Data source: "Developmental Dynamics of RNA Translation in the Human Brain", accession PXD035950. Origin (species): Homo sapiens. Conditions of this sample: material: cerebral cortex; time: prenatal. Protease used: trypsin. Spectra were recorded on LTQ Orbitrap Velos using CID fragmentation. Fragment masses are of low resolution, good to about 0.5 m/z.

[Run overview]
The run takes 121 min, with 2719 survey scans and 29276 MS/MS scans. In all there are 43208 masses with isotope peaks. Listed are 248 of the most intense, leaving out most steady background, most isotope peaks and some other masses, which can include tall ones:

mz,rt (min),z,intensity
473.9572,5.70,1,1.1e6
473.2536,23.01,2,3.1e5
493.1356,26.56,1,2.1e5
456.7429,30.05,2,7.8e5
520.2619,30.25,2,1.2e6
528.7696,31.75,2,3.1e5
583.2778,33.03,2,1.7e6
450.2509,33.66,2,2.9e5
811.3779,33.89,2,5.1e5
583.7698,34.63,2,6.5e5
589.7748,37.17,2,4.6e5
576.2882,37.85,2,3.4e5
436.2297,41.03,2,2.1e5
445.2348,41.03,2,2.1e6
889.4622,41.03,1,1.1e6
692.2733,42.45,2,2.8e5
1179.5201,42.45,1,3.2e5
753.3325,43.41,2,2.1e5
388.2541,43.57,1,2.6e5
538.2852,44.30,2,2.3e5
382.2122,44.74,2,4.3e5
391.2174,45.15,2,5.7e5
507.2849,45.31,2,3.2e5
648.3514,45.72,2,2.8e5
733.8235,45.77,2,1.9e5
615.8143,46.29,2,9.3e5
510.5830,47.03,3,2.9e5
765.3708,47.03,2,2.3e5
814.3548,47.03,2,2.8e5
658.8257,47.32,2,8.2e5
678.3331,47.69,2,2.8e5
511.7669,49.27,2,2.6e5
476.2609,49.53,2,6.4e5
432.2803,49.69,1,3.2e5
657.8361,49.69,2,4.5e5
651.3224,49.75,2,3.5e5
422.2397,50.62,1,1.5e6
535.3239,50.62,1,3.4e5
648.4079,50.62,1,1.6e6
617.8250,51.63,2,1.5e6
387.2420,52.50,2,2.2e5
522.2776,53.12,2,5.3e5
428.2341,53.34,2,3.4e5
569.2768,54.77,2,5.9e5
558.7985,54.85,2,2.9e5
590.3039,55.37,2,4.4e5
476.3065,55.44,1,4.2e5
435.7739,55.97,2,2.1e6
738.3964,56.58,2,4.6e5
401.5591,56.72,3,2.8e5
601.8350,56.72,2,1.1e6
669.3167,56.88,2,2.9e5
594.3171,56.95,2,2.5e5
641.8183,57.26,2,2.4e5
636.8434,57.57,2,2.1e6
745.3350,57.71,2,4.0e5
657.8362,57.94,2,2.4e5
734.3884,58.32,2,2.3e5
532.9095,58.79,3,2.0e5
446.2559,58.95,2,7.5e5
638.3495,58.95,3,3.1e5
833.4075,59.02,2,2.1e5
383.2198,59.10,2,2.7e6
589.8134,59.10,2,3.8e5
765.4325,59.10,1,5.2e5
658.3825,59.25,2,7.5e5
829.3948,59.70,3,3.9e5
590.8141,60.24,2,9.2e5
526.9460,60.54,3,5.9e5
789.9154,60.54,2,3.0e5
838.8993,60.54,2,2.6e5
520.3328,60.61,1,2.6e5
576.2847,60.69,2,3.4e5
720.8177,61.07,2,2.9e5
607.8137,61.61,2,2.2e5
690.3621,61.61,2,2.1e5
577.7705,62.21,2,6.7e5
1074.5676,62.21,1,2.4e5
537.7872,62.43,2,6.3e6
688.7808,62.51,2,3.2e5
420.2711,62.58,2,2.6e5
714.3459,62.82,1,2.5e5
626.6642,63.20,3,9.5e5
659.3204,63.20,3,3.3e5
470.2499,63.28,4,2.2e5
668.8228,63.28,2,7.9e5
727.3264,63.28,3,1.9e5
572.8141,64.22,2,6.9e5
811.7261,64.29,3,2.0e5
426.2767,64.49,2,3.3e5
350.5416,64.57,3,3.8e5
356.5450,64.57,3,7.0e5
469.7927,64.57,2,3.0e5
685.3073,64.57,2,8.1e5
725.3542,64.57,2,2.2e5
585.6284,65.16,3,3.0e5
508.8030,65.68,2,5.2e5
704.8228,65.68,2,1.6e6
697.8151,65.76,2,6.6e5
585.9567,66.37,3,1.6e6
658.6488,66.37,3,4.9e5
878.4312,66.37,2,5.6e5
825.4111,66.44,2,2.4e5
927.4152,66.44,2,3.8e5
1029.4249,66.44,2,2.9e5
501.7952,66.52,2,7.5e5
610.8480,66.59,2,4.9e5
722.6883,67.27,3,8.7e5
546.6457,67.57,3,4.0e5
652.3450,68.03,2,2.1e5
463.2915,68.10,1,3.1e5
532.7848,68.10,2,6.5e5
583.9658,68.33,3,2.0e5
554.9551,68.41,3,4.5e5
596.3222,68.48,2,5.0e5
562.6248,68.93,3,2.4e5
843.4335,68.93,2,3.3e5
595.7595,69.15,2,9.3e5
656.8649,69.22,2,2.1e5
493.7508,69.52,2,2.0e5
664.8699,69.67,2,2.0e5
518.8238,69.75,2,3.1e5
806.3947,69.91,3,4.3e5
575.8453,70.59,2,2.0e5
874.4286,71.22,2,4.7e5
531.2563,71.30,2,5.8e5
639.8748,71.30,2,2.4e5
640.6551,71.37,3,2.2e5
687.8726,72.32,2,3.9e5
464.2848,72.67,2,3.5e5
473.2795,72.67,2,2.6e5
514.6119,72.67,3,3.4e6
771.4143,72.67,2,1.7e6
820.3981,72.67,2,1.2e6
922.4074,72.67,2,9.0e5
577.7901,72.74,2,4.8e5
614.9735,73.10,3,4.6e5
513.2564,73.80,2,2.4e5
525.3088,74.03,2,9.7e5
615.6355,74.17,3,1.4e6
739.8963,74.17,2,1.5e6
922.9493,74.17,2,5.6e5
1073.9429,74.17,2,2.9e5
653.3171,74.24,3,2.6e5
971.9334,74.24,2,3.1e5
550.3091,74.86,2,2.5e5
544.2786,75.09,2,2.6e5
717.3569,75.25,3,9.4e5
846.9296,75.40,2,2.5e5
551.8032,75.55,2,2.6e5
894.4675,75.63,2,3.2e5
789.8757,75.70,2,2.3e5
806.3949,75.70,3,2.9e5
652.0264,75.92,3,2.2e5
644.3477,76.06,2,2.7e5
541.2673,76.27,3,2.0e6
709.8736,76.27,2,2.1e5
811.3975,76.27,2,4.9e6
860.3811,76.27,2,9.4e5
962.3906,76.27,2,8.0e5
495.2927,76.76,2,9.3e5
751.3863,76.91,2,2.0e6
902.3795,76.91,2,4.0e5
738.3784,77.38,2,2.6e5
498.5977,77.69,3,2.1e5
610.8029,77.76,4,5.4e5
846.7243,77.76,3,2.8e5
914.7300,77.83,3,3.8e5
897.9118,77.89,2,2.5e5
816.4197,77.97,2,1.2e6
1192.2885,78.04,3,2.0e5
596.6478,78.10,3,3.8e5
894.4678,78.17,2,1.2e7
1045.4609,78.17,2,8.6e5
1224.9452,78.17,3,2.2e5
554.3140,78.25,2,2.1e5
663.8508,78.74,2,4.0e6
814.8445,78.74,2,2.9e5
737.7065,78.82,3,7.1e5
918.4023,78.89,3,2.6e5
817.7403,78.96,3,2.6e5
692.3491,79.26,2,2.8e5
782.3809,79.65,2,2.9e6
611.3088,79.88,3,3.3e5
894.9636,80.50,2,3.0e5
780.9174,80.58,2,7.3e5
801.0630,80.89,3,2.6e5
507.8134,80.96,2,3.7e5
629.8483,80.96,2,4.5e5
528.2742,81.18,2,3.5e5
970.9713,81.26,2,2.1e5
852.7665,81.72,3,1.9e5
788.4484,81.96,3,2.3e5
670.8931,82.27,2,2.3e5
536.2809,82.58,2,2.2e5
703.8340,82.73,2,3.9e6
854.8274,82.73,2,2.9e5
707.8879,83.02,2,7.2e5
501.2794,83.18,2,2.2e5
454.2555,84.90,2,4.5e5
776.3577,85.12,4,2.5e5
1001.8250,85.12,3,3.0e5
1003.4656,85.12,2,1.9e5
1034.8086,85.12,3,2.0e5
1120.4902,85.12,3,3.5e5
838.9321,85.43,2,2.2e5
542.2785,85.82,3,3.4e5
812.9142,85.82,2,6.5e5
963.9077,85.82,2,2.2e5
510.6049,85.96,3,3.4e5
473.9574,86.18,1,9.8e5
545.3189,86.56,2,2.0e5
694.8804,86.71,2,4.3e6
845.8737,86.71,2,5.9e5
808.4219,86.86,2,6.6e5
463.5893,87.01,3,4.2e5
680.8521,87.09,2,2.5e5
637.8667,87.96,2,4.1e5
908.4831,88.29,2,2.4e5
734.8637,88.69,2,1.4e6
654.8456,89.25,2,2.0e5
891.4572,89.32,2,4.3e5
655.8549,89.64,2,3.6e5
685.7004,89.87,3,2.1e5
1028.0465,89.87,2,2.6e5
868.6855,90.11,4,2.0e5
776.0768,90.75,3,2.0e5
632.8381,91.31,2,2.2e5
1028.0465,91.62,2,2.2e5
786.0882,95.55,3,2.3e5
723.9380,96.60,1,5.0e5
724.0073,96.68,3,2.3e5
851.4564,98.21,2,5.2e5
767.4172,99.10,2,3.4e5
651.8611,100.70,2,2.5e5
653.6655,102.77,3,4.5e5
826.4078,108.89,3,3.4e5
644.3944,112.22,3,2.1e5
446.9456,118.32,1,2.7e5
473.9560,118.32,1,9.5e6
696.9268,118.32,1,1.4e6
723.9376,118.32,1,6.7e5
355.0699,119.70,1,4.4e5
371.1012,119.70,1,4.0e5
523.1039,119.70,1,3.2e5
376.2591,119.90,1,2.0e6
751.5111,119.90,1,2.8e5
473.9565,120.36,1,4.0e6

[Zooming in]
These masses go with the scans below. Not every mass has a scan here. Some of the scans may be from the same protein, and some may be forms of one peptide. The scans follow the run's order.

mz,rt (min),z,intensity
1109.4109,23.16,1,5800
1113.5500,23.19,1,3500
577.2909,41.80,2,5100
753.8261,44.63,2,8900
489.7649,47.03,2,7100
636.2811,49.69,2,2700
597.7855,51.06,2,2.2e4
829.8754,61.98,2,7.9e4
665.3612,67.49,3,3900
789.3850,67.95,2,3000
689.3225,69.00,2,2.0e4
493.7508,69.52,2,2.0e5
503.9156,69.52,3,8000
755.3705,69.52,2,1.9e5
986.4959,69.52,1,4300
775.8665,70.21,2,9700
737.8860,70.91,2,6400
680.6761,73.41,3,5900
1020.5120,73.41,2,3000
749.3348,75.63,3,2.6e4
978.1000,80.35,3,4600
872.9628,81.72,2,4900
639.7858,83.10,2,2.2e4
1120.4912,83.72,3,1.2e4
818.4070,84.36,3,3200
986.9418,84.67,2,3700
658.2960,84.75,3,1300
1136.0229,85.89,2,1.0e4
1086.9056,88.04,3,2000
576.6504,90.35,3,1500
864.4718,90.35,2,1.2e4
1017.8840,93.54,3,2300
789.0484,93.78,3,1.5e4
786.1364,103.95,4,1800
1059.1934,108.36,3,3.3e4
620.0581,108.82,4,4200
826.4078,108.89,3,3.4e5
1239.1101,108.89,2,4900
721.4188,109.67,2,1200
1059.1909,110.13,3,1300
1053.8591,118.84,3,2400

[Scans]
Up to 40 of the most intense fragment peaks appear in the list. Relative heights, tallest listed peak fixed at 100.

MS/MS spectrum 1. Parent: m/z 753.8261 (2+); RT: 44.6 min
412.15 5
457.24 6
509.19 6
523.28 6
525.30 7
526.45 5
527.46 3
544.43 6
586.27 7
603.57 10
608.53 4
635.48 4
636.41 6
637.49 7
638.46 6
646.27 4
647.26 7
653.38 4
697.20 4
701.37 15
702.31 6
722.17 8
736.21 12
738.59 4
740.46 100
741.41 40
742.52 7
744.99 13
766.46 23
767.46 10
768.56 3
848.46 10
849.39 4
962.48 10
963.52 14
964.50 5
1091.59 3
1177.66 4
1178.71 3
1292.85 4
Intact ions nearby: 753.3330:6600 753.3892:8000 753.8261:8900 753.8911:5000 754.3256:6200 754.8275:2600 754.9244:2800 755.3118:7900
Putative IDs:
- LTNSQN(+0.98)FDEYM(+15.99)K (medium, 80%)
- LTNSQ(+0.98)NFDEYM(+15.99)K (very low, 10%)
The peaks do not settle the modification site.
Source protein: Fatty acid-binding protein, brain (FABP7, O15540)
Ions assigned, assuming the first:
ion	m/z
y5	701.37
y7	963.52
precursor-H2O 2+	744.99
y6	848.46
y4	586.27
y3	457.24
b5	544.43
y5 isotope	702.31
y7 isotope	964.50
y6 isotope	849.39
y8	1091.59

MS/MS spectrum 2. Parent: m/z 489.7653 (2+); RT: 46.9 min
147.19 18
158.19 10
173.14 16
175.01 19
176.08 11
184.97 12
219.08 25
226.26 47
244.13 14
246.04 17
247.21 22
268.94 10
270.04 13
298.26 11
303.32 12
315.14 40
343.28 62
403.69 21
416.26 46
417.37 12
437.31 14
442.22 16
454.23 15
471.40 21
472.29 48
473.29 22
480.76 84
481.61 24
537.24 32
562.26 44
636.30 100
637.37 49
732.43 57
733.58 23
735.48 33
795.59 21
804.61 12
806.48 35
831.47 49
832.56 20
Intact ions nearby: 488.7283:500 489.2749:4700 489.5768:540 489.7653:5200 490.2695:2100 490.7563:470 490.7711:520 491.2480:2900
Putative IDs:
- ATAVVDGAFK (fairly high, 85%)
- MNGIM(+15.99)LRK (very low, 10%)
More than one peptide fits the precursor and some of the fragments.
Source protein: Peroxiredoxin-2 (PRDX2, P32119)
Ions assigned, assuming the first:
ion	m/z
y6	636.30
precursor-H2O 2+	480.76
b4	343.28
y6 isotope	637.37
b3-H2O	226.26
y8	806.48
y7	735.48
y5	537.24
y8 2+	403.69
y1	147.19
b5	442.22
b2	173.14
y9 2+	454.23
b3	244.13

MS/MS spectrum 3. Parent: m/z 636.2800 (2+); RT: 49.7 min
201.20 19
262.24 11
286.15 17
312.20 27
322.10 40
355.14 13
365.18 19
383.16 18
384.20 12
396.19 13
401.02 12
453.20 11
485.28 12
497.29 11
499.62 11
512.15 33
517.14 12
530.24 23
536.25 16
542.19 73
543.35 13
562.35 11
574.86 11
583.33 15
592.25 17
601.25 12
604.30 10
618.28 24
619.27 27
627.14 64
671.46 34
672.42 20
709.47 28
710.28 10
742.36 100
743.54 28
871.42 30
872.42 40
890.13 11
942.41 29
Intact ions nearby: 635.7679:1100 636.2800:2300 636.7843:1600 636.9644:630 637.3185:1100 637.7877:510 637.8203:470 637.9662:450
Putative IDs:
- EAEAEAEGYFR (high, 99%)
Source protein: Phospholipid phosphatase-related protein type 3 (PLPPR3, Q6T4P5)
Ions assigned:
ion	m/z
y6	742.36
y4	542.19
precursor-H2O 2+	627.14
y2	322.10
y5	671.46
b5-H2O	512.15
y7	871.42
y8	942.41
y6 isotope	743.54
b3-H2O	312.20
b5	530.24
b2	201.20
b4-H2O	383.16
y9 2+	536.25
b6-H2O	583.33
y4 isotope	543.35
b6	601.25
y3	485.28
b4	401.02

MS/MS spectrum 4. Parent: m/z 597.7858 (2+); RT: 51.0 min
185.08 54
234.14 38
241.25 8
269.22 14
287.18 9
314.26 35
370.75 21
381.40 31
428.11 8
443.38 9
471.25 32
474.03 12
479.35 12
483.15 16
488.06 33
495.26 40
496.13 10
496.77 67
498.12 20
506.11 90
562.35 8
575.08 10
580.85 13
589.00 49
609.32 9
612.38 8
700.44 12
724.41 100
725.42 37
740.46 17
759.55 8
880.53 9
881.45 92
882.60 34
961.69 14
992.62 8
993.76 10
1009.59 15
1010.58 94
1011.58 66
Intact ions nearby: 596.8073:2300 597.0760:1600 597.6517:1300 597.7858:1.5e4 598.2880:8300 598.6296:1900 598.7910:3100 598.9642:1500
Putative IDs:
- ALQ(+0.98)GSLENM(+15.99)SK (high, 99%)
Source protein: C-type lectin domain family 4 member K (CD207, Q9UJ71)
Ions assigned:
ion	m/z
y9	1010.58
y8	881.45
y9 2+	506.11
y9 isotope	1011.58
b2	185.08
precursor-H2O 2+	589.00
y4	495.26
y2	234.14
b3	314.26
y8 isotope	882.60
y3	381.40
b9	961.69
b7	700.44
y4 isotope	496.13
y10 2+	562.35
y9-H2O	992.62

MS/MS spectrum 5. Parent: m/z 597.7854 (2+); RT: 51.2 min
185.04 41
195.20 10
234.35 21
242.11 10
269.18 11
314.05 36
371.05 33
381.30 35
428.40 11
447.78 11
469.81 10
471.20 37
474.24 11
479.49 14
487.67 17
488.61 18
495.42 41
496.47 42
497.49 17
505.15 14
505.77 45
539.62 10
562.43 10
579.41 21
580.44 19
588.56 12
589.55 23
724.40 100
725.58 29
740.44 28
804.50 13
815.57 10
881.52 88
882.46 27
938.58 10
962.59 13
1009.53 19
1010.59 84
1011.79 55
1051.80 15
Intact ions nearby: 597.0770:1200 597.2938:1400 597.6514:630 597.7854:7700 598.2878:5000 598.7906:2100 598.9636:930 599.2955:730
Same precursor as scan 4 and at about the same time. Shared peaks include scan 4's b3, y2, y3, y4, y8, y9, y9 2+ and y10 2+.
Putative IDs:
- ALQ(+0.98)GSLENM(+15.99)SK (fairly high, 95%)
Source protein: C-type lectin domain family 4 member K (CD207, Q9UJ71)
Ions assigned:
ion	m/z
y8	881.52
y9	1010.59
y9 2+	505.77
y4	495.42
b2	185.04
b3	314.05
y3	381.30
b4	371.05
y8 isotope	882.46
y2	234.35
y10 2+	562.43

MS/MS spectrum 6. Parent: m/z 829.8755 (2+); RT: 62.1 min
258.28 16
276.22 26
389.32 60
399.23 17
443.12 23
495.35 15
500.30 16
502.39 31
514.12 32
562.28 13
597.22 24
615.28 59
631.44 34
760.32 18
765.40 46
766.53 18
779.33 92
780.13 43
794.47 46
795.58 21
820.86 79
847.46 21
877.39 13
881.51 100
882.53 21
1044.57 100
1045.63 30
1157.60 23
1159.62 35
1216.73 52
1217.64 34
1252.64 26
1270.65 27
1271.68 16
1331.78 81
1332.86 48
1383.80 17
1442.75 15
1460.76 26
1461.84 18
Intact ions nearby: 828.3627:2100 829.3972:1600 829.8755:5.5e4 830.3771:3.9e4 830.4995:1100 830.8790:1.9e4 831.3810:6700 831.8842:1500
Putative IDs:
- TPEDGDYSYEIIEK (high, 99%)
Source protein: Microtubule-associated protein 1B (MAP1B, P46821)
Ions assigned:
ion	m/z
y8	1044.57
y7	881.51
y13 2+	779.33
y11	1331.78
precursor-H2O 2+	820.86
y3	389.32
b6	615.28
y10	1216.73
y11 isotope	1332.86
y6	794.47
y9	1159.62
y5	631.44
y10 isotope	1217.64
y4	502.39
y8 isotope	1045.63
b11	1270.65
b11-H2O	1252.64
y12	1460.76
y2	276.22
b6-H2O	597.22
b4	443.12
b10	1157.60
y6 isotope	795.58
y7 isotope	882.53
b8-H2O	847.46
b7-H2O	760.32
y12 isotope	1461.84
b12	1383.80
y2-H2O	258.28
b5	500.30
b11 isotope	1271.68
y12-H2O	1442.75

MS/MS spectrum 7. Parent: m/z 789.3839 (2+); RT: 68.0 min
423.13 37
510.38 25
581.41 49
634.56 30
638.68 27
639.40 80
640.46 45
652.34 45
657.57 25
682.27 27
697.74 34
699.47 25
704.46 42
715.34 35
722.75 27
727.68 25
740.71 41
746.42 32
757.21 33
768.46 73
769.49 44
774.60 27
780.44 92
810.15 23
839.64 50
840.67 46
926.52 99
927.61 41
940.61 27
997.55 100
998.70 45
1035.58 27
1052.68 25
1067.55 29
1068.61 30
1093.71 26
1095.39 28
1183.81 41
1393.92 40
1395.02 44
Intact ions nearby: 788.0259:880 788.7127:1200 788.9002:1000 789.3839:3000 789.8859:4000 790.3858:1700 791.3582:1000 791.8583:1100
Putative IDs:
- SPPIDAASAEPYGFR (high, 99%)
Source protein: Microtubule-associated protein 1B (MAP1B, P46821)
Ions assigned:
ion	m/z
y9	997.55
y8	926.52
precursor-H2O 2+	780.44
y5	639.40
y6	768.46
y7	839.64
b6	581.41
y9 isotope	998.70
b7	652.34
y6 isotope	769.49
y8 isotope	927.61
y11	1183.81
y13	1393.92
y13 2+	697.74
y10	1068.61
b5	510.38

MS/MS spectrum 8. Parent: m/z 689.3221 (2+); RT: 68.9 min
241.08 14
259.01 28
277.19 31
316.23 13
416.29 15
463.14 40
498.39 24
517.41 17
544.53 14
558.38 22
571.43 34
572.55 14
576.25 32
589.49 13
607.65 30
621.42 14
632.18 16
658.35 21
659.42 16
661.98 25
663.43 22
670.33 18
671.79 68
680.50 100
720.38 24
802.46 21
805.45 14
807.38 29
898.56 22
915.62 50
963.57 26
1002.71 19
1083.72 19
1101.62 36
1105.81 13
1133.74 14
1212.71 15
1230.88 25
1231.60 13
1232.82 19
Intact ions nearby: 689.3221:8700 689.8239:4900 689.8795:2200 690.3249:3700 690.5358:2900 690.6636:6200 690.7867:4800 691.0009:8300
Putative IDs:
- LDLDNSGSLSVEE (high, 99%)
Source protein: Calcineurin subunit B type 1 (PPP3R1, P63098)
Ions assigned:
ion	m/z
precursor-H2O 2+	680.50
b9	915.62
y4	463.14
b11	1101.62
b5	571.43
y5	576.25
y2	277.19
y8	807.38
b12	1230.88
y7	720.38
b9-NH3	898.56
y6	663.43
y5-H2O	558.38
b8	802.46
b6	658.35
b10	1002.71
b11-H2O	1083.72
b12-H2O	1212.71
b5 isotope	572.55

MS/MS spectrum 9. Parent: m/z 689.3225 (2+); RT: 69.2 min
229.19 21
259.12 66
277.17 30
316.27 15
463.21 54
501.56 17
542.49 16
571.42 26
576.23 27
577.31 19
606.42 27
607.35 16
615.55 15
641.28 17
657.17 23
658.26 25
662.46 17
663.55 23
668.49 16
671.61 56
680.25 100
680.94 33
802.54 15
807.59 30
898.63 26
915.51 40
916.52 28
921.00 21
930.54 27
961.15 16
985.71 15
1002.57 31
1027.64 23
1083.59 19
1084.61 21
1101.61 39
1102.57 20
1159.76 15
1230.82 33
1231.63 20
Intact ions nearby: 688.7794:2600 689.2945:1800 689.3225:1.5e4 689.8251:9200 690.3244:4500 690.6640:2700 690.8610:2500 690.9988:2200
The same precursor as scan 8 and at about the same time. The peaks in common include scan 8's b10, b11, b12, y2, y4, y5, y6 and y8.
Putative IDs:
- LDLDNSGSLSVEE (high, 99%)
Source protein: Calcineurin subunit B type 1 (PPP3R1, P63098)
Ions assigned:
ion	m/z
precursor-H2O 2+	680.25
y2-H2O	259.12
y4	463.21
b9	915.51
b11	1101.61
b12	1230.82
b10	1002.57
y2	277.17
y8	807.59
b9 isotope	916.52
y5	576.23
b5	571.42
b6	658.26
y6	663.55
b2	229.19
b11-NH3	1084.61
b12 isotope	1231.63
b11 isotope	1102.57
b11-H2O	1083.59
b6-NH3	641.28
b8	802.54

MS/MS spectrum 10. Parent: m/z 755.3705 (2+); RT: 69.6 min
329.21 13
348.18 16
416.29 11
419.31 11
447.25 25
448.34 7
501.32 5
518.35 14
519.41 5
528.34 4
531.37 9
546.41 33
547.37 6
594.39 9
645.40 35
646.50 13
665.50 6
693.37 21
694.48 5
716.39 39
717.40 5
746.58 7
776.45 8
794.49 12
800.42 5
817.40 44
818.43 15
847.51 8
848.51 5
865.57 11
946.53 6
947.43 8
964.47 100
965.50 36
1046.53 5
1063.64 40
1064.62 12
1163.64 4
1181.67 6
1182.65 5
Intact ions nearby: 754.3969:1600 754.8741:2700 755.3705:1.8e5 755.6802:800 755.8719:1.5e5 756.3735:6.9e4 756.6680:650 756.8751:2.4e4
Putative IDs:
- FAEVVFTANDSGPR (high, 99%)
Source protein: Transthyretin (TTR, O46375, Bos taurus), a common contaminant
Ions assigned:
ion	m/z
y9	964.47
y8	817.40
y10	1063.64
y7	716.39
y9 isotope	965.50
y6	645.40
b5	546.41
b4	447.25
b6	693.37
b3	348.18
y8 isotope	818.43
a5	518.35
y3	329.21
y10 isotope	1064.62
b7	794.49
a4	419.31
y4	416.29
b8	865.57
y5	531.37
y9-NH3	947.43
b8-H2O	847.51
b7-H2O	776.45
b4 isotope	448.34
precursor-H2O 2+	746.58
b11	1181.67
b5 isotope	547.37
y9-H2O	946.53
a6	665.50
y7 isotope	717.40
y10-NH3	1046.53
b11 isotope	1182.65
b6 isotope	694.48
y8-NH3	800.42
b11-H2O	1163.64
b5-H2O	528.34

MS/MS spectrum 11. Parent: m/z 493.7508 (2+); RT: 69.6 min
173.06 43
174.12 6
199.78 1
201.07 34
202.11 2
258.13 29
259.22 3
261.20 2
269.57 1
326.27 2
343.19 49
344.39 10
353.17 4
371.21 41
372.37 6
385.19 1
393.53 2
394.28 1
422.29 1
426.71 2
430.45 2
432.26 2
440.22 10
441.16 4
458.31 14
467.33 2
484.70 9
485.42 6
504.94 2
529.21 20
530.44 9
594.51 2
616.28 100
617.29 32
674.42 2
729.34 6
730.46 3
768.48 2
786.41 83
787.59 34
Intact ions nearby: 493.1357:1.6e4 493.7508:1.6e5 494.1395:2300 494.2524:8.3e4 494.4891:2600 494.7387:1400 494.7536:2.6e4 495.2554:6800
Putative IDs:
- SLGISPFHE (high, 99%)
Source protein: Transthyretin (TTR, O46375, Bos taurus), a common contaminant
Ions assigned:
ion	m/z
y5	616.28
y7	786.41
a2	173.06
b4	371.21
b2	201.07
y7 isotope	787.59
y5 isotope	617.29
b3	258.13
y4	529.21
b5	458.31
b5-H2O	440.22
precursor-H2O 2+	484.70
b4 isotope	372.37
y6	729.34
b5-H2O isotope	441.16
b4-H2O	353.17
y6 isotope	730.46
y7-H2O	768.48
y3	432.26

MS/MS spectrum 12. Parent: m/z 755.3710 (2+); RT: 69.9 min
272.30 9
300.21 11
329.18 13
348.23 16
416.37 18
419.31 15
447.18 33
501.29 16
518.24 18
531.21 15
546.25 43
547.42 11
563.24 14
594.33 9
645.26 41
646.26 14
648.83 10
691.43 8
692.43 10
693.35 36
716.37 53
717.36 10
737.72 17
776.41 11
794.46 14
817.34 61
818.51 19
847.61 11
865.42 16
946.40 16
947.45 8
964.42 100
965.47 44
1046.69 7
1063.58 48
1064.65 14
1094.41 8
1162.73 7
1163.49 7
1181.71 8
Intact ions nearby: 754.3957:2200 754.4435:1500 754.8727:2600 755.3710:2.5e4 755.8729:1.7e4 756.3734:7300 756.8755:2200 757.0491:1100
Same precursor as scan 10 and at about the same time. Recurring here: that scan's y3, y4, y5, y6, y7, y8, y9 and y10.
Putative IDs:
- FAEVVFTANDSGPR (high, 99%)
Source protein: Transthyretin (TTR, O46375, Bos taurus), a common contaminant
Ions assigned:
ion	m/z
y9	964.42
y8	817.34
y7	716.37
y10	1063.58
y9 isotope	965.47
b5	546.25
y6	645.26
b6	693.35
b4	447.18
y8 isotope	818.51
a5	518.24
y4	416.37
b8	865.42
b3	348.23
y9-H2O	946.40
y5	531.21
a4	419.31
b7	794.46
y10 isotope	1064.65
y6 isotope	646.26
y3	329.18
b5 isotope	547.42
b7-H2O	776.41
y7 isotope	717.36
y2	272.30
b10	1094.41
b11	1181.71
y11	1162.73

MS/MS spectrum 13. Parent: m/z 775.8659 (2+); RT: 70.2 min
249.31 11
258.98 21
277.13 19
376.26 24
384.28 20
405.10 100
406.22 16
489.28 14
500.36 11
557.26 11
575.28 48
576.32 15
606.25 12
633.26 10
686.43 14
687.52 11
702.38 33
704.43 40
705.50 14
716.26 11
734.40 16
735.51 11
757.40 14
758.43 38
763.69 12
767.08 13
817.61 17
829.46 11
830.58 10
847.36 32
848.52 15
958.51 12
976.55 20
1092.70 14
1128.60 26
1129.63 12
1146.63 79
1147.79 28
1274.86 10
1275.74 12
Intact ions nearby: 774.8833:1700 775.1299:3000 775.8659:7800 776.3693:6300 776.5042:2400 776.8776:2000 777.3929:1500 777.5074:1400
Putative IDs:
- TDLEM(+15.99)QIEGLKEE (high, 99%)
Source protein: Keratin, type I cytoskeletal 16 (KRT16, P08779) (or a close relative), a common contaminant
Ions assigned:
ion	m/z
y3	405.10
b10	1146.63
y5	575.28
y6	704.43
b12 2+	702.38
b7	847.36
b10 isotope	1147.79
b10-H2O	1128.60
b8	976.55
y2	277.13
y7	817.61
b6	734.40
y3 isotope	406.22
b7 isotope	848.52
y5 isotope	576.32
y6-H2O	686.43
y9	1092.70
y6 isotope	705.50
precursor-H2O 2+	767.08
b8-H2O	958.51
b5	606.25
b7-H2O	829.46
y4-H2O	500.36
b11	1274.86

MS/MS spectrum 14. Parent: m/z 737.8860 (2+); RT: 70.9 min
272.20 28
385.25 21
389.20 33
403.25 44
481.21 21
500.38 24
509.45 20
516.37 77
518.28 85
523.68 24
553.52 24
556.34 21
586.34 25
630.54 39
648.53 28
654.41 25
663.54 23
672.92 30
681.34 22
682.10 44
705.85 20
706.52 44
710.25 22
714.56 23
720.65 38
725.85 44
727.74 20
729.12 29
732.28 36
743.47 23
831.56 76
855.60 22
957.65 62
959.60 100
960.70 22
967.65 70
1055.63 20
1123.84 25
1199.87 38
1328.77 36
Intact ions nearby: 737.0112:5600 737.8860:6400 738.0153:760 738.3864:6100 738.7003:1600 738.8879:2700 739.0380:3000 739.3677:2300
Putative IDs:
- DSSLLQAIEEIEK (high, 99%)
Source protein: Kruppel-like factor 18 (KLF18, A0A0U1RQI7)
Ions assigned:
ion	m/z
y8	959.60
y4	518.28
b5	516.37
y7	831.56
b9	957.65
b4	403.25
b12	1328.77
y3	389.20
precursor-H2O 2+	729.12
b3-H2O	272.20
y4-H2O	500.38
y6-NH3	743.47
y8 isotope	960.70
b4-H2O	385.25
y9-NH3	1055.63

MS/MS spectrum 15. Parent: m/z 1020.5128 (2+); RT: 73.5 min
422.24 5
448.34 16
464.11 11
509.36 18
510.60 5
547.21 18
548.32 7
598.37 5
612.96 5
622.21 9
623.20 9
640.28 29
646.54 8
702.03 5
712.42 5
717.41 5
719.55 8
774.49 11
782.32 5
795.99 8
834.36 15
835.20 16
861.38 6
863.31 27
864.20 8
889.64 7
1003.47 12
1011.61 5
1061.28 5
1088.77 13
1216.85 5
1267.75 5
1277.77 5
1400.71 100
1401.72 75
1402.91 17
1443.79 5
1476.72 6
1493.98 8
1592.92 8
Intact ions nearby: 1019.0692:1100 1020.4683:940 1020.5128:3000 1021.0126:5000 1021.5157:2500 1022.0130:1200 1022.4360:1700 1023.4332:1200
Putative IDs:
- EWGPGLPSQAQDGAVVTATR (high, 99%)
Source protein: Draxin (DRAXIN, Q8NBI3)
Ions assigned:
ion	m/z
y14	1400.71
y14 isotope	1401.72
b6	640.28
y18 2+	863.31
y5	547.21
b5-H2O or y10 2+	509.36
y4	448.34
y17 2+	834.36
y11	1088.77
y8	774.49
b6-H2O	622.21
b16	1592.92
y6	646.54
b15	1493.98
b7-H2O	719.55
y5 isotope	548.32
y9	889.64
b15-NH3	1476.72
y12	1216.85
y7	717.41
precursor-H2O 2+	1011.61

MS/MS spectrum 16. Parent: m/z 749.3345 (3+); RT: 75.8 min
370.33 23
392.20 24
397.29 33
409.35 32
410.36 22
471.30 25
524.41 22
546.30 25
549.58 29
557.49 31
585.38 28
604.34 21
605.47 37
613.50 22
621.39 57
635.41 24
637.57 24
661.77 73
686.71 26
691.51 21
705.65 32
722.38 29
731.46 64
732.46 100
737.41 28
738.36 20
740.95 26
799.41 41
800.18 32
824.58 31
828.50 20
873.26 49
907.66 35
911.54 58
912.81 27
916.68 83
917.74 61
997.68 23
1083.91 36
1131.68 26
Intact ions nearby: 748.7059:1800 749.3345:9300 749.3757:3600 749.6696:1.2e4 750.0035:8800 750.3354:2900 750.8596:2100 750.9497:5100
Putative IDs:
- EDAVSFAEKN(+0.98)GWSYDIEER (fairly high, 90%)
Source protein: NADH dehydrogenase [ubiquinone] iron-sulfur protein 4, mitochondrial (NDUFS4, O43181)
Ions assigned:
ion	m/z
y15 2+	916.68
y7	911.54
y14 2+	873.26
y13 2+	799.41
b16 2+	907.66
b4-H2O	397.29
y6	824.58
y8 2+	549.58
b11-H2O	1131.68
y4	546.30
y10 2+	635.41

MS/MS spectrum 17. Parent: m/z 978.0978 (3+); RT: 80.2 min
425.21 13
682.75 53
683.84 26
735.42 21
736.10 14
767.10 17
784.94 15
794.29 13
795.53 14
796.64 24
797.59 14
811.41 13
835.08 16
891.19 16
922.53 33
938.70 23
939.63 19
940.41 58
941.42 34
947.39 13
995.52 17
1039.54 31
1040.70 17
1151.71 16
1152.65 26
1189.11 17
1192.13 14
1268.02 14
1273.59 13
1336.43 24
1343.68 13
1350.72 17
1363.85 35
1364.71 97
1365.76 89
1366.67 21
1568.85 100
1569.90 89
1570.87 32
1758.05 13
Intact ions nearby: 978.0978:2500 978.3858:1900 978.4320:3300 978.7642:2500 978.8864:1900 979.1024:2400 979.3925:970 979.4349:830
Putative IDs:
- APKPEDIDEEDDDVPDLVEN(+0.98)FDEASK (medium, 75%)
Source protein: Transcription factor BTF3 homolog 4 (BTF3L4, Q96K17), if the peptide is right
Ions assigned:
ion	m/z
b14	1568.85
y12	1364.71
b14 isotope	1569.90
y12 isotope	1365.76
y8	940.41
y12 2+	682.75
y8 isotope	941.42
y24 3+	922.53
y9	1039.54
y10	1152.65
b17-H2O 2+	938.70
b13 2+	735.42
y9 isotope	1040.70
b9	995.52
b16 2+	891.19
b14 2+	784.94
y7	811.41
b17 2+	947.39

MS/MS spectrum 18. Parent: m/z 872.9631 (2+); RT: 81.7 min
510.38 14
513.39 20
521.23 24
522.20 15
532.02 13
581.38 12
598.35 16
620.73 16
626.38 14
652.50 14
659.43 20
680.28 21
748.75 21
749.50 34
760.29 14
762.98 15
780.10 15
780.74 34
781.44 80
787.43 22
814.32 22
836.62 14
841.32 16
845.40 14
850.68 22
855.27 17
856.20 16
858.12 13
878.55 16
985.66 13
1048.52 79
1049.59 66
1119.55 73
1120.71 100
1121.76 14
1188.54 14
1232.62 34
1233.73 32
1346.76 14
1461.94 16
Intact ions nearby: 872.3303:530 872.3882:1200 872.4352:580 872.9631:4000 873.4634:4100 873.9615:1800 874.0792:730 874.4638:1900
Putative IDs:
- LAVN(+0.98)NIAGIEEVNM(+15.99)IK (medium, 75%)
- LAVNN(+0.98)IAGIEEVNM(+15.99)IK (very low, 20%)
The peaks do not settle the modification site.
Source protein: Transcription factor BTF3 homolog 4 (BTF3L4, Q96K17)
Ions assigned, assuming the first:
ion	m/z
y9	1048.52
y10	1119.55
y9 isotope	1049.59
y11	1232.62
y6	749.50
y11 isotope	1233.73
y4	521.23
b9-NH3	850.68
b7-NH3	680.28
b5	513.39
a6	598.35
y7	878.55
y13	1461.94
b6	626.38
y12	1346.76

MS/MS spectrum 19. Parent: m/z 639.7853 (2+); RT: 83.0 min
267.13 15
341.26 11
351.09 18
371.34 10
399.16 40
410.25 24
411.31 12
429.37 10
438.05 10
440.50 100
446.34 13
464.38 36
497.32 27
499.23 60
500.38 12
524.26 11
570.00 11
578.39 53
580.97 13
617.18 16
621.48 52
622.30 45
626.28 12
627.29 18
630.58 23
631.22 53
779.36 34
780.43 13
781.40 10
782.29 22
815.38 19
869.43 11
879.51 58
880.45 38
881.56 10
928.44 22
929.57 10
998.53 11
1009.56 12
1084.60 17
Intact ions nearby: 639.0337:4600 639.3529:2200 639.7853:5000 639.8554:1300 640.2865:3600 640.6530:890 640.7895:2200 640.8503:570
Putative IDs:
- FFDSFGNLSSAS (fairly high, 85%)
Source protein: Hemoglobin subunit gamma-2 (HBG2, P69892) (or a close relative)
Ions assigned:
ion	m/z
precursor-H2O 2+	631.22
y6	578.39
y5	464.38
b4	497.32
b3	410.25
y8	782.29
b8	928.44
b7	815.38
y4	351.09
b10-H2O	1084.60
a2	267.13
y5-H2O	446.34
b5-H2O	626.28
y9	869.43
b9-NH3	998.53
b8 isotope	929.57

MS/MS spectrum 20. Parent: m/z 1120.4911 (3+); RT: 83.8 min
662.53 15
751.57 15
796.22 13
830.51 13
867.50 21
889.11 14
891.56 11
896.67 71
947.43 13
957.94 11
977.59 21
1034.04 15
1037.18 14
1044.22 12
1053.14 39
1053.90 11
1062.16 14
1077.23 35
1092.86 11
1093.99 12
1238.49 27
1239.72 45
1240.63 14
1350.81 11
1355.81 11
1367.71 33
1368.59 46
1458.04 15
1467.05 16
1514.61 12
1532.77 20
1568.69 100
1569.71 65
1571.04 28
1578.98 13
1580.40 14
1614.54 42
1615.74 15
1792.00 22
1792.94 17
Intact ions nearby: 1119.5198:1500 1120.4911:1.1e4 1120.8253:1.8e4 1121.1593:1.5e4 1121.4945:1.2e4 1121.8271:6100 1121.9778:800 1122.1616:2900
Putative IDs:
- APKPEDIDEEDDDVPDLVENFDEASKNEAN (fairly high, 90%)
Source protein: Transcription factor BTF3 homolog 4 (BTF3L4, Q96K17)
Ions assigned:
ion	m/z
b14	1568.69
y16 2+	896.67
b14 isotope	1569.71
b11	1239.72
b29 2+	1614.54
y12	1367.71
y16	1792.00
y9	977.59
y16 isotope	1792.94
y6	662.53
b7	751.57
b11 isotope	1240.63
b17 2+	947.43
b28 2+	1578.98
b27 2+	1514.61

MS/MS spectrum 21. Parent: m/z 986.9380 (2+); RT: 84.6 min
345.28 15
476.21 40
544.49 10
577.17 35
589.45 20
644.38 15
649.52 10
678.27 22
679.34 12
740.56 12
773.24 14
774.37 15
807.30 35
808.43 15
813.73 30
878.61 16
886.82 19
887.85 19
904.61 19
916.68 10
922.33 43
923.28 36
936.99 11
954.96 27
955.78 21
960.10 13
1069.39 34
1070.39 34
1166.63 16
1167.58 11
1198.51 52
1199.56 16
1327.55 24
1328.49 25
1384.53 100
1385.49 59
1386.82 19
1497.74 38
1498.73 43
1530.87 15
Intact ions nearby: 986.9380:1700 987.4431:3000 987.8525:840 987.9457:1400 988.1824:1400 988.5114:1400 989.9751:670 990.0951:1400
Putative IDs:
- ISFQLGEEFDETTADDR (high, 99%)
Source protein: Fatty acid-binding protein, brain (FABP7, O15540)
Ions assigned:
ion	m/z
y12	1384.53
y12 isotope	1385.49
y10	1198.51
y8	922.33
y4 or b4	476.21
y13 or b13	1497.74
y7	807.30
y5	577.17
y9	1069.39
y11 isotope	1328.49
y11	1327.55
y6	678.27
b5	589.45
y15 2+	886.82
y10 isotope	1199.56
b10	1166.63
y7 isotope	808.43
y6 isotope	679.34
b10 isotope	1167.58

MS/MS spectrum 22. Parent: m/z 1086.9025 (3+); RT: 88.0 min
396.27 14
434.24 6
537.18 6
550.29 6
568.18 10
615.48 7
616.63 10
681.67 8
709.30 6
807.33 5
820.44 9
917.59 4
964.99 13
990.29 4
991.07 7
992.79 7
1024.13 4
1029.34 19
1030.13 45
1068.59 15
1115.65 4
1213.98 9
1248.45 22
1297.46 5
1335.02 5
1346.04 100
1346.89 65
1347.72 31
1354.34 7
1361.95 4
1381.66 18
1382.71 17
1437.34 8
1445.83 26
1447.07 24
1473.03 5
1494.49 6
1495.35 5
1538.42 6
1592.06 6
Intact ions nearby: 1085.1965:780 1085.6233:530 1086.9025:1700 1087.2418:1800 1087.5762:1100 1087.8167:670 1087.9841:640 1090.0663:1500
Putative IDs: unidentified

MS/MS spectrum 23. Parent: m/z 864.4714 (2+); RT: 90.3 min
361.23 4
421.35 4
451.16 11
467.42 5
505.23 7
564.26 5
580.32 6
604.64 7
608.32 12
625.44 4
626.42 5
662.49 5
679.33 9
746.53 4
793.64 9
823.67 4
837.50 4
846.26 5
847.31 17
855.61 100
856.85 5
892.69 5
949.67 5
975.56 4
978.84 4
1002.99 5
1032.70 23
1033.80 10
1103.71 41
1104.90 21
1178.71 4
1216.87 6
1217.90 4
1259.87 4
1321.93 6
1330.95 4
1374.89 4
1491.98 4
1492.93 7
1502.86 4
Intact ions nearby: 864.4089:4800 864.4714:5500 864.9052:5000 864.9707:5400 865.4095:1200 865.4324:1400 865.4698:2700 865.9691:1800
Putative IDs:
- LAVNNIAGIEEVNMIK (fairly high, 90%)
Source protein: Transcription factor BTF3 homolog 4 (BTF3L4, Q96K17)
Ions assigned:
ion	m/z
precursor-H2O 2+	855.61
y10	1103.71
y9	1032.70
y10 isotope	1104.90
b6-NH3	608.32
y9 isotope	1033.80
b7-NH3	679.33
y4	505.23
y5	604.64
y11	1216.87
b6	625.44
y12	1330.95
b10-NH3	978.84
y11 isotope	1217.90
y8	975.56

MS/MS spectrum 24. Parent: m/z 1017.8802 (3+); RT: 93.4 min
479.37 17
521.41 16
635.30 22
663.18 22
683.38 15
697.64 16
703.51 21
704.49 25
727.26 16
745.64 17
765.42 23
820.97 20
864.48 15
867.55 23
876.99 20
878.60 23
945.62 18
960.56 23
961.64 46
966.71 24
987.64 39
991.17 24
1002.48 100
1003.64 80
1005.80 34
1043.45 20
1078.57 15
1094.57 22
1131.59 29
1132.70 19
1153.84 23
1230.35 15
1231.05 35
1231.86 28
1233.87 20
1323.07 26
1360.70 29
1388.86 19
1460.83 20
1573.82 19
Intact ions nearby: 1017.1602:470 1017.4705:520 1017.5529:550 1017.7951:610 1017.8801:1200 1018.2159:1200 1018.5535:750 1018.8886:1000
Putative IDs:
- M(+15.99)QIFVKTLTGKTITLEVEPSDTIEN(+0.98)VK (medium, 65%)
Source protein: Ubiquitin-ribosomal protein eL40 fusion protein (UBA52, P62987) (or a close relative), if the peptide is right
Ions assigned:
ion	m/z
y18 2+	987.64
y12	1360.70
y6	704.49
b17 2+ or b8-NH3	960.56
b5	635.30
y20 2+	1094.57
y25 2+	1388.86
b7	864.48
b9	1078.57

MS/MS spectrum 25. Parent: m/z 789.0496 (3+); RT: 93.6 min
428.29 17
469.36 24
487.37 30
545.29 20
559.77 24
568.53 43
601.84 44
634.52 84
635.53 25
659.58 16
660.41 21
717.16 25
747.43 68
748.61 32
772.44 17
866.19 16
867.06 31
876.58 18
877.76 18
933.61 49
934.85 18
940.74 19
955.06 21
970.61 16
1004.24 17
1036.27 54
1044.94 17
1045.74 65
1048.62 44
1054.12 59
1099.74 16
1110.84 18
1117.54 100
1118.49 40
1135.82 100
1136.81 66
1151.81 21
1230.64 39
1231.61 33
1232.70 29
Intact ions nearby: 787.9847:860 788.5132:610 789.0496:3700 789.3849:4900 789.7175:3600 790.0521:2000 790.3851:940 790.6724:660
Putative IDs:
- IYDM(+15.99)DKDGYISN(+0.98)GELFQVLK (fairly high, 95%)
Source protein: Calcineurin subunit B type 1 (PPP3R1, P63098) (or a close relative)
Ions assigned:
ion	m/z
b9	1117.54
y5	634.52
y6	747.43
y8	933.61
y9	1048.62
y10 2+	568.53
b9 isotope	1118.49
b10	1230.64
b10 isotope	1231.61
y6 isotope	748.61
y4	487.37
b12 2+	717.16
y5 isotope	635.53
y4-H2O	469.36
y7	876.58
b17 2+	1004.24
b11 2+	659.58

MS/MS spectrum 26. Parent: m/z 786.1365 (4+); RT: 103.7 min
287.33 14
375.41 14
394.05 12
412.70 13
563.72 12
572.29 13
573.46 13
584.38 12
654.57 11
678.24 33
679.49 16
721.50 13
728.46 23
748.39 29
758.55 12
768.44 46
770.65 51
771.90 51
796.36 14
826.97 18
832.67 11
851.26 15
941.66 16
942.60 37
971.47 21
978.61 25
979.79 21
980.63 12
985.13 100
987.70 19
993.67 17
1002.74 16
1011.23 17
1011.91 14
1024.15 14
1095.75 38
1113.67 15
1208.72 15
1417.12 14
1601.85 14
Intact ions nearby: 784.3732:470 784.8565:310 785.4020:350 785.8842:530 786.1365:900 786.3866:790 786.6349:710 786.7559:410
Putative IDs: no reliable match

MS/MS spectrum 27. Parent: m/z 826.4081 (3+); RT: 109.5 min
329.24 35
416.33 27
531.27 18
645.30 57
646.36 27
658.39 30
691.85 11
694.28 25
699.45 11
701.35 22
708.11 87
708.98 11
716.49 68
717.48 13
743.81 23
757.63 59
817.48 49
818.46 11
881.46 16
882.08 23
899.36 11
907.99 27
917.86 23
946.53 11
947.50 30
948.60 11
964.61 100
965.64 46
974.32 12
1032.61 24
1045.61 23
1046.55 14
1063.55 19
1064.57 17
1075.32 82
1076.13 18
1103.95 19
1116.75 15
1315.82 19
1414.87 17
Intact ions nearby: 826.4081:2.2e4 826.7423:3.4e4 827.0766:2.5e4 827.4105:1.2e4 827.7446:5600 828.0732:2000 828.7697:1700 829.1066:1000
Compared with scan 12, this peptide measures about 967.48 Da heavier. Recurring here: that scan's y3, y4, y5, y6, y7, y8, y9 and y10. Moved by the same mass: that scan's b3 to 1315.82 (b12 here), b4 to 1414.87 (b13 here).
Putative IDs:
- SLGISPFHEFAEVVFTANDSGPR (high, 99%)
Source protein: Transthyretin (TTR, O46375, Bos taurus), a common contaminant
Ions assigned:
ion	m/z
y9	964.61
b13 2+	708.11
b20 2+	1075.32
y7	716.49
b14 2+	757.63
y6	645.30
y8	817.48
y9 isotope	965.64
y3	329.24
y9-NH3	947.50
b12 2+	658.39
b17-H2O 2+	907.99
y4	416.33
y10	1063.55
b21 2+	1103.95
b12	1315.82
y5	531.27
b13	1414.87
y10 isotope	1064.57
b16 2+	881.46
y7 isotope	717.48
b18 2+	974.32
y9-H2O	946.53
y8 isotope	818.46
y9-NH3 isotope	948.60

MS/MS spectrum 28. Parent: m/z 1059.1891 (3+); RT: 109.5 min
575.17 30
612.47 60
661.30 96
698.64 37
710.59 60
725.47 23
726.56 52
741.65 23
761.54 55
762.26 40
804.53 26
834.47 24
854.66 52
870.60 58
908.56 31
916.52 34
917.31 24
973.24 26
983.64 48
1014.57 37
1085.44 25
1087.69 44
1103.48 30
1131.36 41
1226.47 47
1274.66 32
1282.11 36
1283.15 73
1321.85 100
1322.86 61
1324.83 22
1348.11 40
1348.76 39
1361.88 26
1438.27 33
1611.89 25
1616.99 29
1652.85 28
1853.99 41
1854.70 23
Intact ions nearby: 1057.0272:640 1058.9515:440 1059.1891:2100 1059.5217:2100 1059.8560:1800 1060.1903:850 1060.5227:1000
Putative IDs:
- LDLDN(+0.98)SGSLSVEEFM(+15.99)SLPELQQNPLVQR (low, 45%)
- LDLDNSGSLSVEEFM(+15.99)SLPELQ(+0.98)QNPLVQR (very low, 25%)
The peaks do not settle the modification site.
Source protein: Calcineurin subunit B type 1 (PPP3R1, P63098), if the peptide is right
Ions assigned, assuming the first:
ion	m/z
y11	1321.85
y11 isotope	1322.86
y5	612.47
y13 2+	761.54
y7	854.66
y6	726.56
b9	916.52
y15 2+	908.56
y16 2+	973.24

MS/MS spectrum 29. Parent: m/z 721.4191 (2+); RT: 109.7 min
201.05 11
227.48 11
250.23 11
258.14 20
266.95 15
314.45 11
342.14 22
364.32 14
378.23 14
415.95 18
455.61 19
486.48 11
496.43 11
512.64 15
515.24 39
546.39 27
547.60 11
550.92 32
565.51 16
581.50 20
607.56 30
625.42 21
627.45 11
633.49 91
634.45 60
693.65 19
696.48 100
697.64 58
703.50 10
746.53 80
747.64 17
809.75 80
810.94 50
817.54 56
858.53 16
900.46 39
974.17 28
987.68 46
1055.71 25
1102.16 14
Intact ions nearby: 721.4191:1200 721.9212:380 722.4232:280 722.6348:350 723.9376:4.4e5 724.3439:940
Putative IDs:
- DLLLGLALPYPEK (high, 99%)
Source protein: Draxin (DRAXIN, Q8NBI3)
Ions assigned:
ion	m/z
b7	696.48
y5	633.49
y6	746.53
b8	809.75
b7 isotope	697.64
y7	817.54
b8 isotope	810.94
y9	987.68
y10 2+	550.92
b6-H2O or y11 2+	607.56
b3	342.14
b6	625.42
b4	455.61
y6 isotope	747.64
b5	512.64
a2	201.05
a3	314.45

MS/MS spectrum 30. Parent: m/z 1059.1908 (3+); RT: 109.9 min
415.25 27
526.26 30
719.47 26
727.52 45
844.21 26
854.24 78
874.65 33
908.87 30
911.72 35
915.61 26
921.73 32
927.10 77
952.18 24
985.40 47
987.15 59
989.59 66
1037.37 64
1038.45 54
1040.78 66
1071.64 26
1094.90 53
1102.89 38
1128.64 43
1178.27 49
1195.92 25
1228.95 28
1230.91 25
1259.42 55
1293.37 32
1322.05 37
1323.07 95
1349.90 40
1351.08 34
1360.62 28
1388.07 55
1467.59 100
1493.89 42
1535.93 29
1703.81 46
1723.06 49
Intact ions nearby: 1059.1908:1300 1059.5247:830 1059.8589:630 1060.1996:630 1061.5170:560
Putative IDs:
- LDLDNSGSLSVEEFM(+15.99)SLPELQQNPLVQR picked at isotope +1 (very low, 15%)
- LDLDNSGSLSVEEFM(+15.99)SLPELQQN(+0.98)PLVQR (very low, 10%)
Source protein: Calcineurin subunit B type 1 (PPP3R1, P63098), if the peptide is right
Ions assigned, assuming the first:
ion	m/z
y7	854.24
b19 2+	1040.78
y17 2+	1037.37
y22 2+	1259.42
y15 2+	908.87
b9	915.61
y21 2+	1230.91

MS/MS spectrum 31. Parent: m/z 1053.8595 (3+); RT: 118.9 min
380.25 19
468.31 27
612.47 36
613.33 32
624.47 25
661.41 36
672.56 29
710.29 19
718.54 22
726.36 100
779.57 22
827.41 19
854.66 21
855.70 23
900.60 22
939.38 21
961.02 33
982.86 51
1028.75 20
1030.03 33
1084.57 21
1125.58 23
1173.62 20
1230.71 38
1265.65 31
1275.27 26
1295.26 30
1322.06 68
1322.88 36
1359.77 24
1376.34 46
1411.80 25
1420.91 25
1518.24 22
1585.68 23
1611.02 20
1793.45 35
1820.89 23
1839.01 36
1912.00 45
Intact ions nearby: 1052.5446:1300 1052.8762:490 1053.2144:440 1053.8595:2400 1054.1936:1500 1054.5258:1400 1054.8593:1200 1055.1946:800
Putative IDs:
- LDLDNSGSLSVEEFMSLPELQQNPLVQR picked at isotope +1 (very low, 30%)
- LDLDNSGSLSVEEFMSLPELQ(+0.98)QNPLVQR (very low, 5%)
Source protein: Calcineurin subunit B type 1 (PPP3R1, P63098), if the peptide is right
Ions assigned, assuming the first:
ion	m/z
y6	726.36
y11	1322.06
y8	982.86
b12	1230.71
y5	612.47
y11 2+	661.41
b13	1359.77
b17-NH3	1820.89
y15 2+	900.60
b11-NH3	1084.57
y7	854.66
y14 2+	827.41

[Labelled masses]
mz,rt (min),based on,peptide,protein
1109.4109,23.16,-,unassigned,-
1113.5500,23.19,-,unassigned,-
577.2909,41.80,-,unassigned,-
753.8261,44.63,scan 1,LTNSQN(+0.98)FDEYM(+15.99)K (site uncertain),FABP7
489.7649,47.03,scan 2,ATAVVDGAFK,PRDX2
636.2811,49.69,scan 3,EAEAEAEGYFR,PLPPR3
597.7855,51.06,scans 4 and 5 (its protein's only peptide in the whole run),ALQ(+0.98)GSLENM(+15.99)SK,CD207 (rests on one peptide)
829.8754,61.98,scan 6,TPEDGDYSYEIIEK,MAP1B
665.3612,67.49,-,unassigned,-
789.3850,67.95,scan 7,SPPIDAASAEPYGFR,MAP1B
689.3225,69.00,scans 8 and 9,LDLDNSGSLSVEE,PPP3R1
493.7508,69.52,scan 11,SLGISPFHE,"TTR of Bos taurus, a contaminant"
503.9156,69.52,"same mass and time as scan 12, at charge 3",FAEVVFTANDSGPR,"TTR of Bos taurus, a contaminant"
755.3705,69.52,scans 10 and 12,FAEVVFTANDSGPR,"TTR of Bos taurus, a contaminant"
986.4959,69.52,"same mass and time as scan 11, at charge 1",SLGISPFHE,"TTR of Bos taurus, a contaminant"
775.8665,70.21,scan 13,TDLEM(+15.99)QIEGLKEE,"KRT16 (or a close relative), a contaminant"
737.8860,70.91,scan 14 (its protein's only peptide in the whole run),DSSLLQAIEEIEK,KLF18 (rests on one peptide)
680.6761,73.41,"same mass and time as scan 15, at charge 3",EWGPGLPSQAQDGAVVTATR,DRAXIN
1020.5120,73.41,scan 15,EWGPGLPSQAQDGAVVTATR,DRAXIN
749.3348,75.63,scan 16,EDAVSFAEKN(+0.98)GWSYDIEER,NDUFS4
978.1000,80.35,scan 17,APKPEDIDEEDDDVPDLVEN(+0.98)FDEASK (uncertain),"BTF3L4, if the peptide is right"
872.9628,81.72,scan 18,LAVN(+0.98)NIAGIEEVNM(+15.99)IK (site uncertain),BTF3L4
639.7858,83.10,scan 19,FFDSFGNLSSAS,HBG2 (or a close relative)
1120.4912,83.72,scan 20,APKPEDIDEEDDDVPDLVENFDEASKNEAN,BTF3L4
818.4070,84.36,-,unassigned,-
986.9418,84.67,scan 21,ISFQLGEEFDETTADDR,FABP7
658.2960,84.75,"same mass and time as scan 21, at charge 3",ISFQLGEEFDETTADDR,FABP7
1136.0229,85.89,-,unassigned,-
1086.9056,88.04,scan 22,unassigned,-
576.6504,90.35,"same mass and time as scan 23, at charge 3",LAVNNIAGIEEVNMIK,BTF3L4
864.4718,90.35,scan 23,LAVNNIAGIEEVNMIK,BTF3L4
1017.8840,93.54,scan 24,M(+15.99)QIFVKTLTGKTITLEVEPSDTIEN(+0.98)VK (uncertain),"UBA52 (or a close relative), if the peptide is right"
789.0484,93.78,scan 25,IYDM(+15.99)DKDGYISN(+0.98)GELFQVLK,PPP3R1 (or a close relative)
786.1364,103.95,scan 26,unassigned,-
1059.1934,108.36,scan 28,LDLDN(+0.98)SGSLSVEEFM(+15.99)SLPELQQNPLVQR (only a guess),"PPP3R1, if the peptide is right"
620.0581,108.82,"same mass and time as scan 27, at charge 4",SLGISPFHEFAEVVFTANDSGPR,"TTR of Bos taurus, a contaminant"
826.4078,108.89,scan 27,SLGISPFHEFAEVVFTANDSGPR,"TTR of Bos taurus, a contaminant"
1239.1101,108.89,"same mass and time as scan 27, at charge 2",SLGISPFHEFAEVVFTANDSGPR,"TTR of Bos taurus, a contaminant"
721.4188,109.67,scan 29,DLLLGLALPYPEK,DRAXIN
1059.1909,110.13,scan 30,LDLDNSGSLSVEEFM(+15.99)SLPELQQNPLVQR picked at isotope +1 (only a guess),"PPP3R1, if the peptide is right"
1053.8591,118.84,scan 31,LDLDNSGSLSVEEFMSLPELQQNPLVQR picked at isotope +1 (only a guess),"PPP3R1, if the peptide is right"

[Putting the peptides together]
- Scans 1 and 21: 2 peptides of Fatty acid-binding protein, brain (FABP7, O15540). These scans cover residues 11-22 and 63-79 of its 132 residues.
- Scans 6 and 7: 2 peptides of Microtubule-associated protein 1B (MAP1B, P46821). These scans cover residues 1819-1833 and 1932-1945 of its 2468 residues.
- Scans 8, 9 and 25: 2 peptides of Calcineurin subunit B type 1 (PPP3R1, P63098). These scans cover residues 30-42 and 98-117 of its 170 residues. 1 of the peptides could also come from a close relative. Scans 28, 30 and 31 may belong here too.
- Scans 10, 11, 12 and 27: 3 peptides of Transthyretin (TTR, O46375, Bos taurus), a common contaminant. These scans cover residues 101-123 of its 147 residues.
- Scans 15 and 29: 2 peptides of Draxin (DRAXIN, Q8NBI3). These scans cover residues 66-85 and 110-122 of its 349 residues.
- Scans 18, 20 and 23: 2 peptides of Transcription factor BTF3 homolog 4 (BTF3L4, Q96K17). These scans cover residues 46-61 and 129-158 of its 158 residues. Scan 17 may belong here too.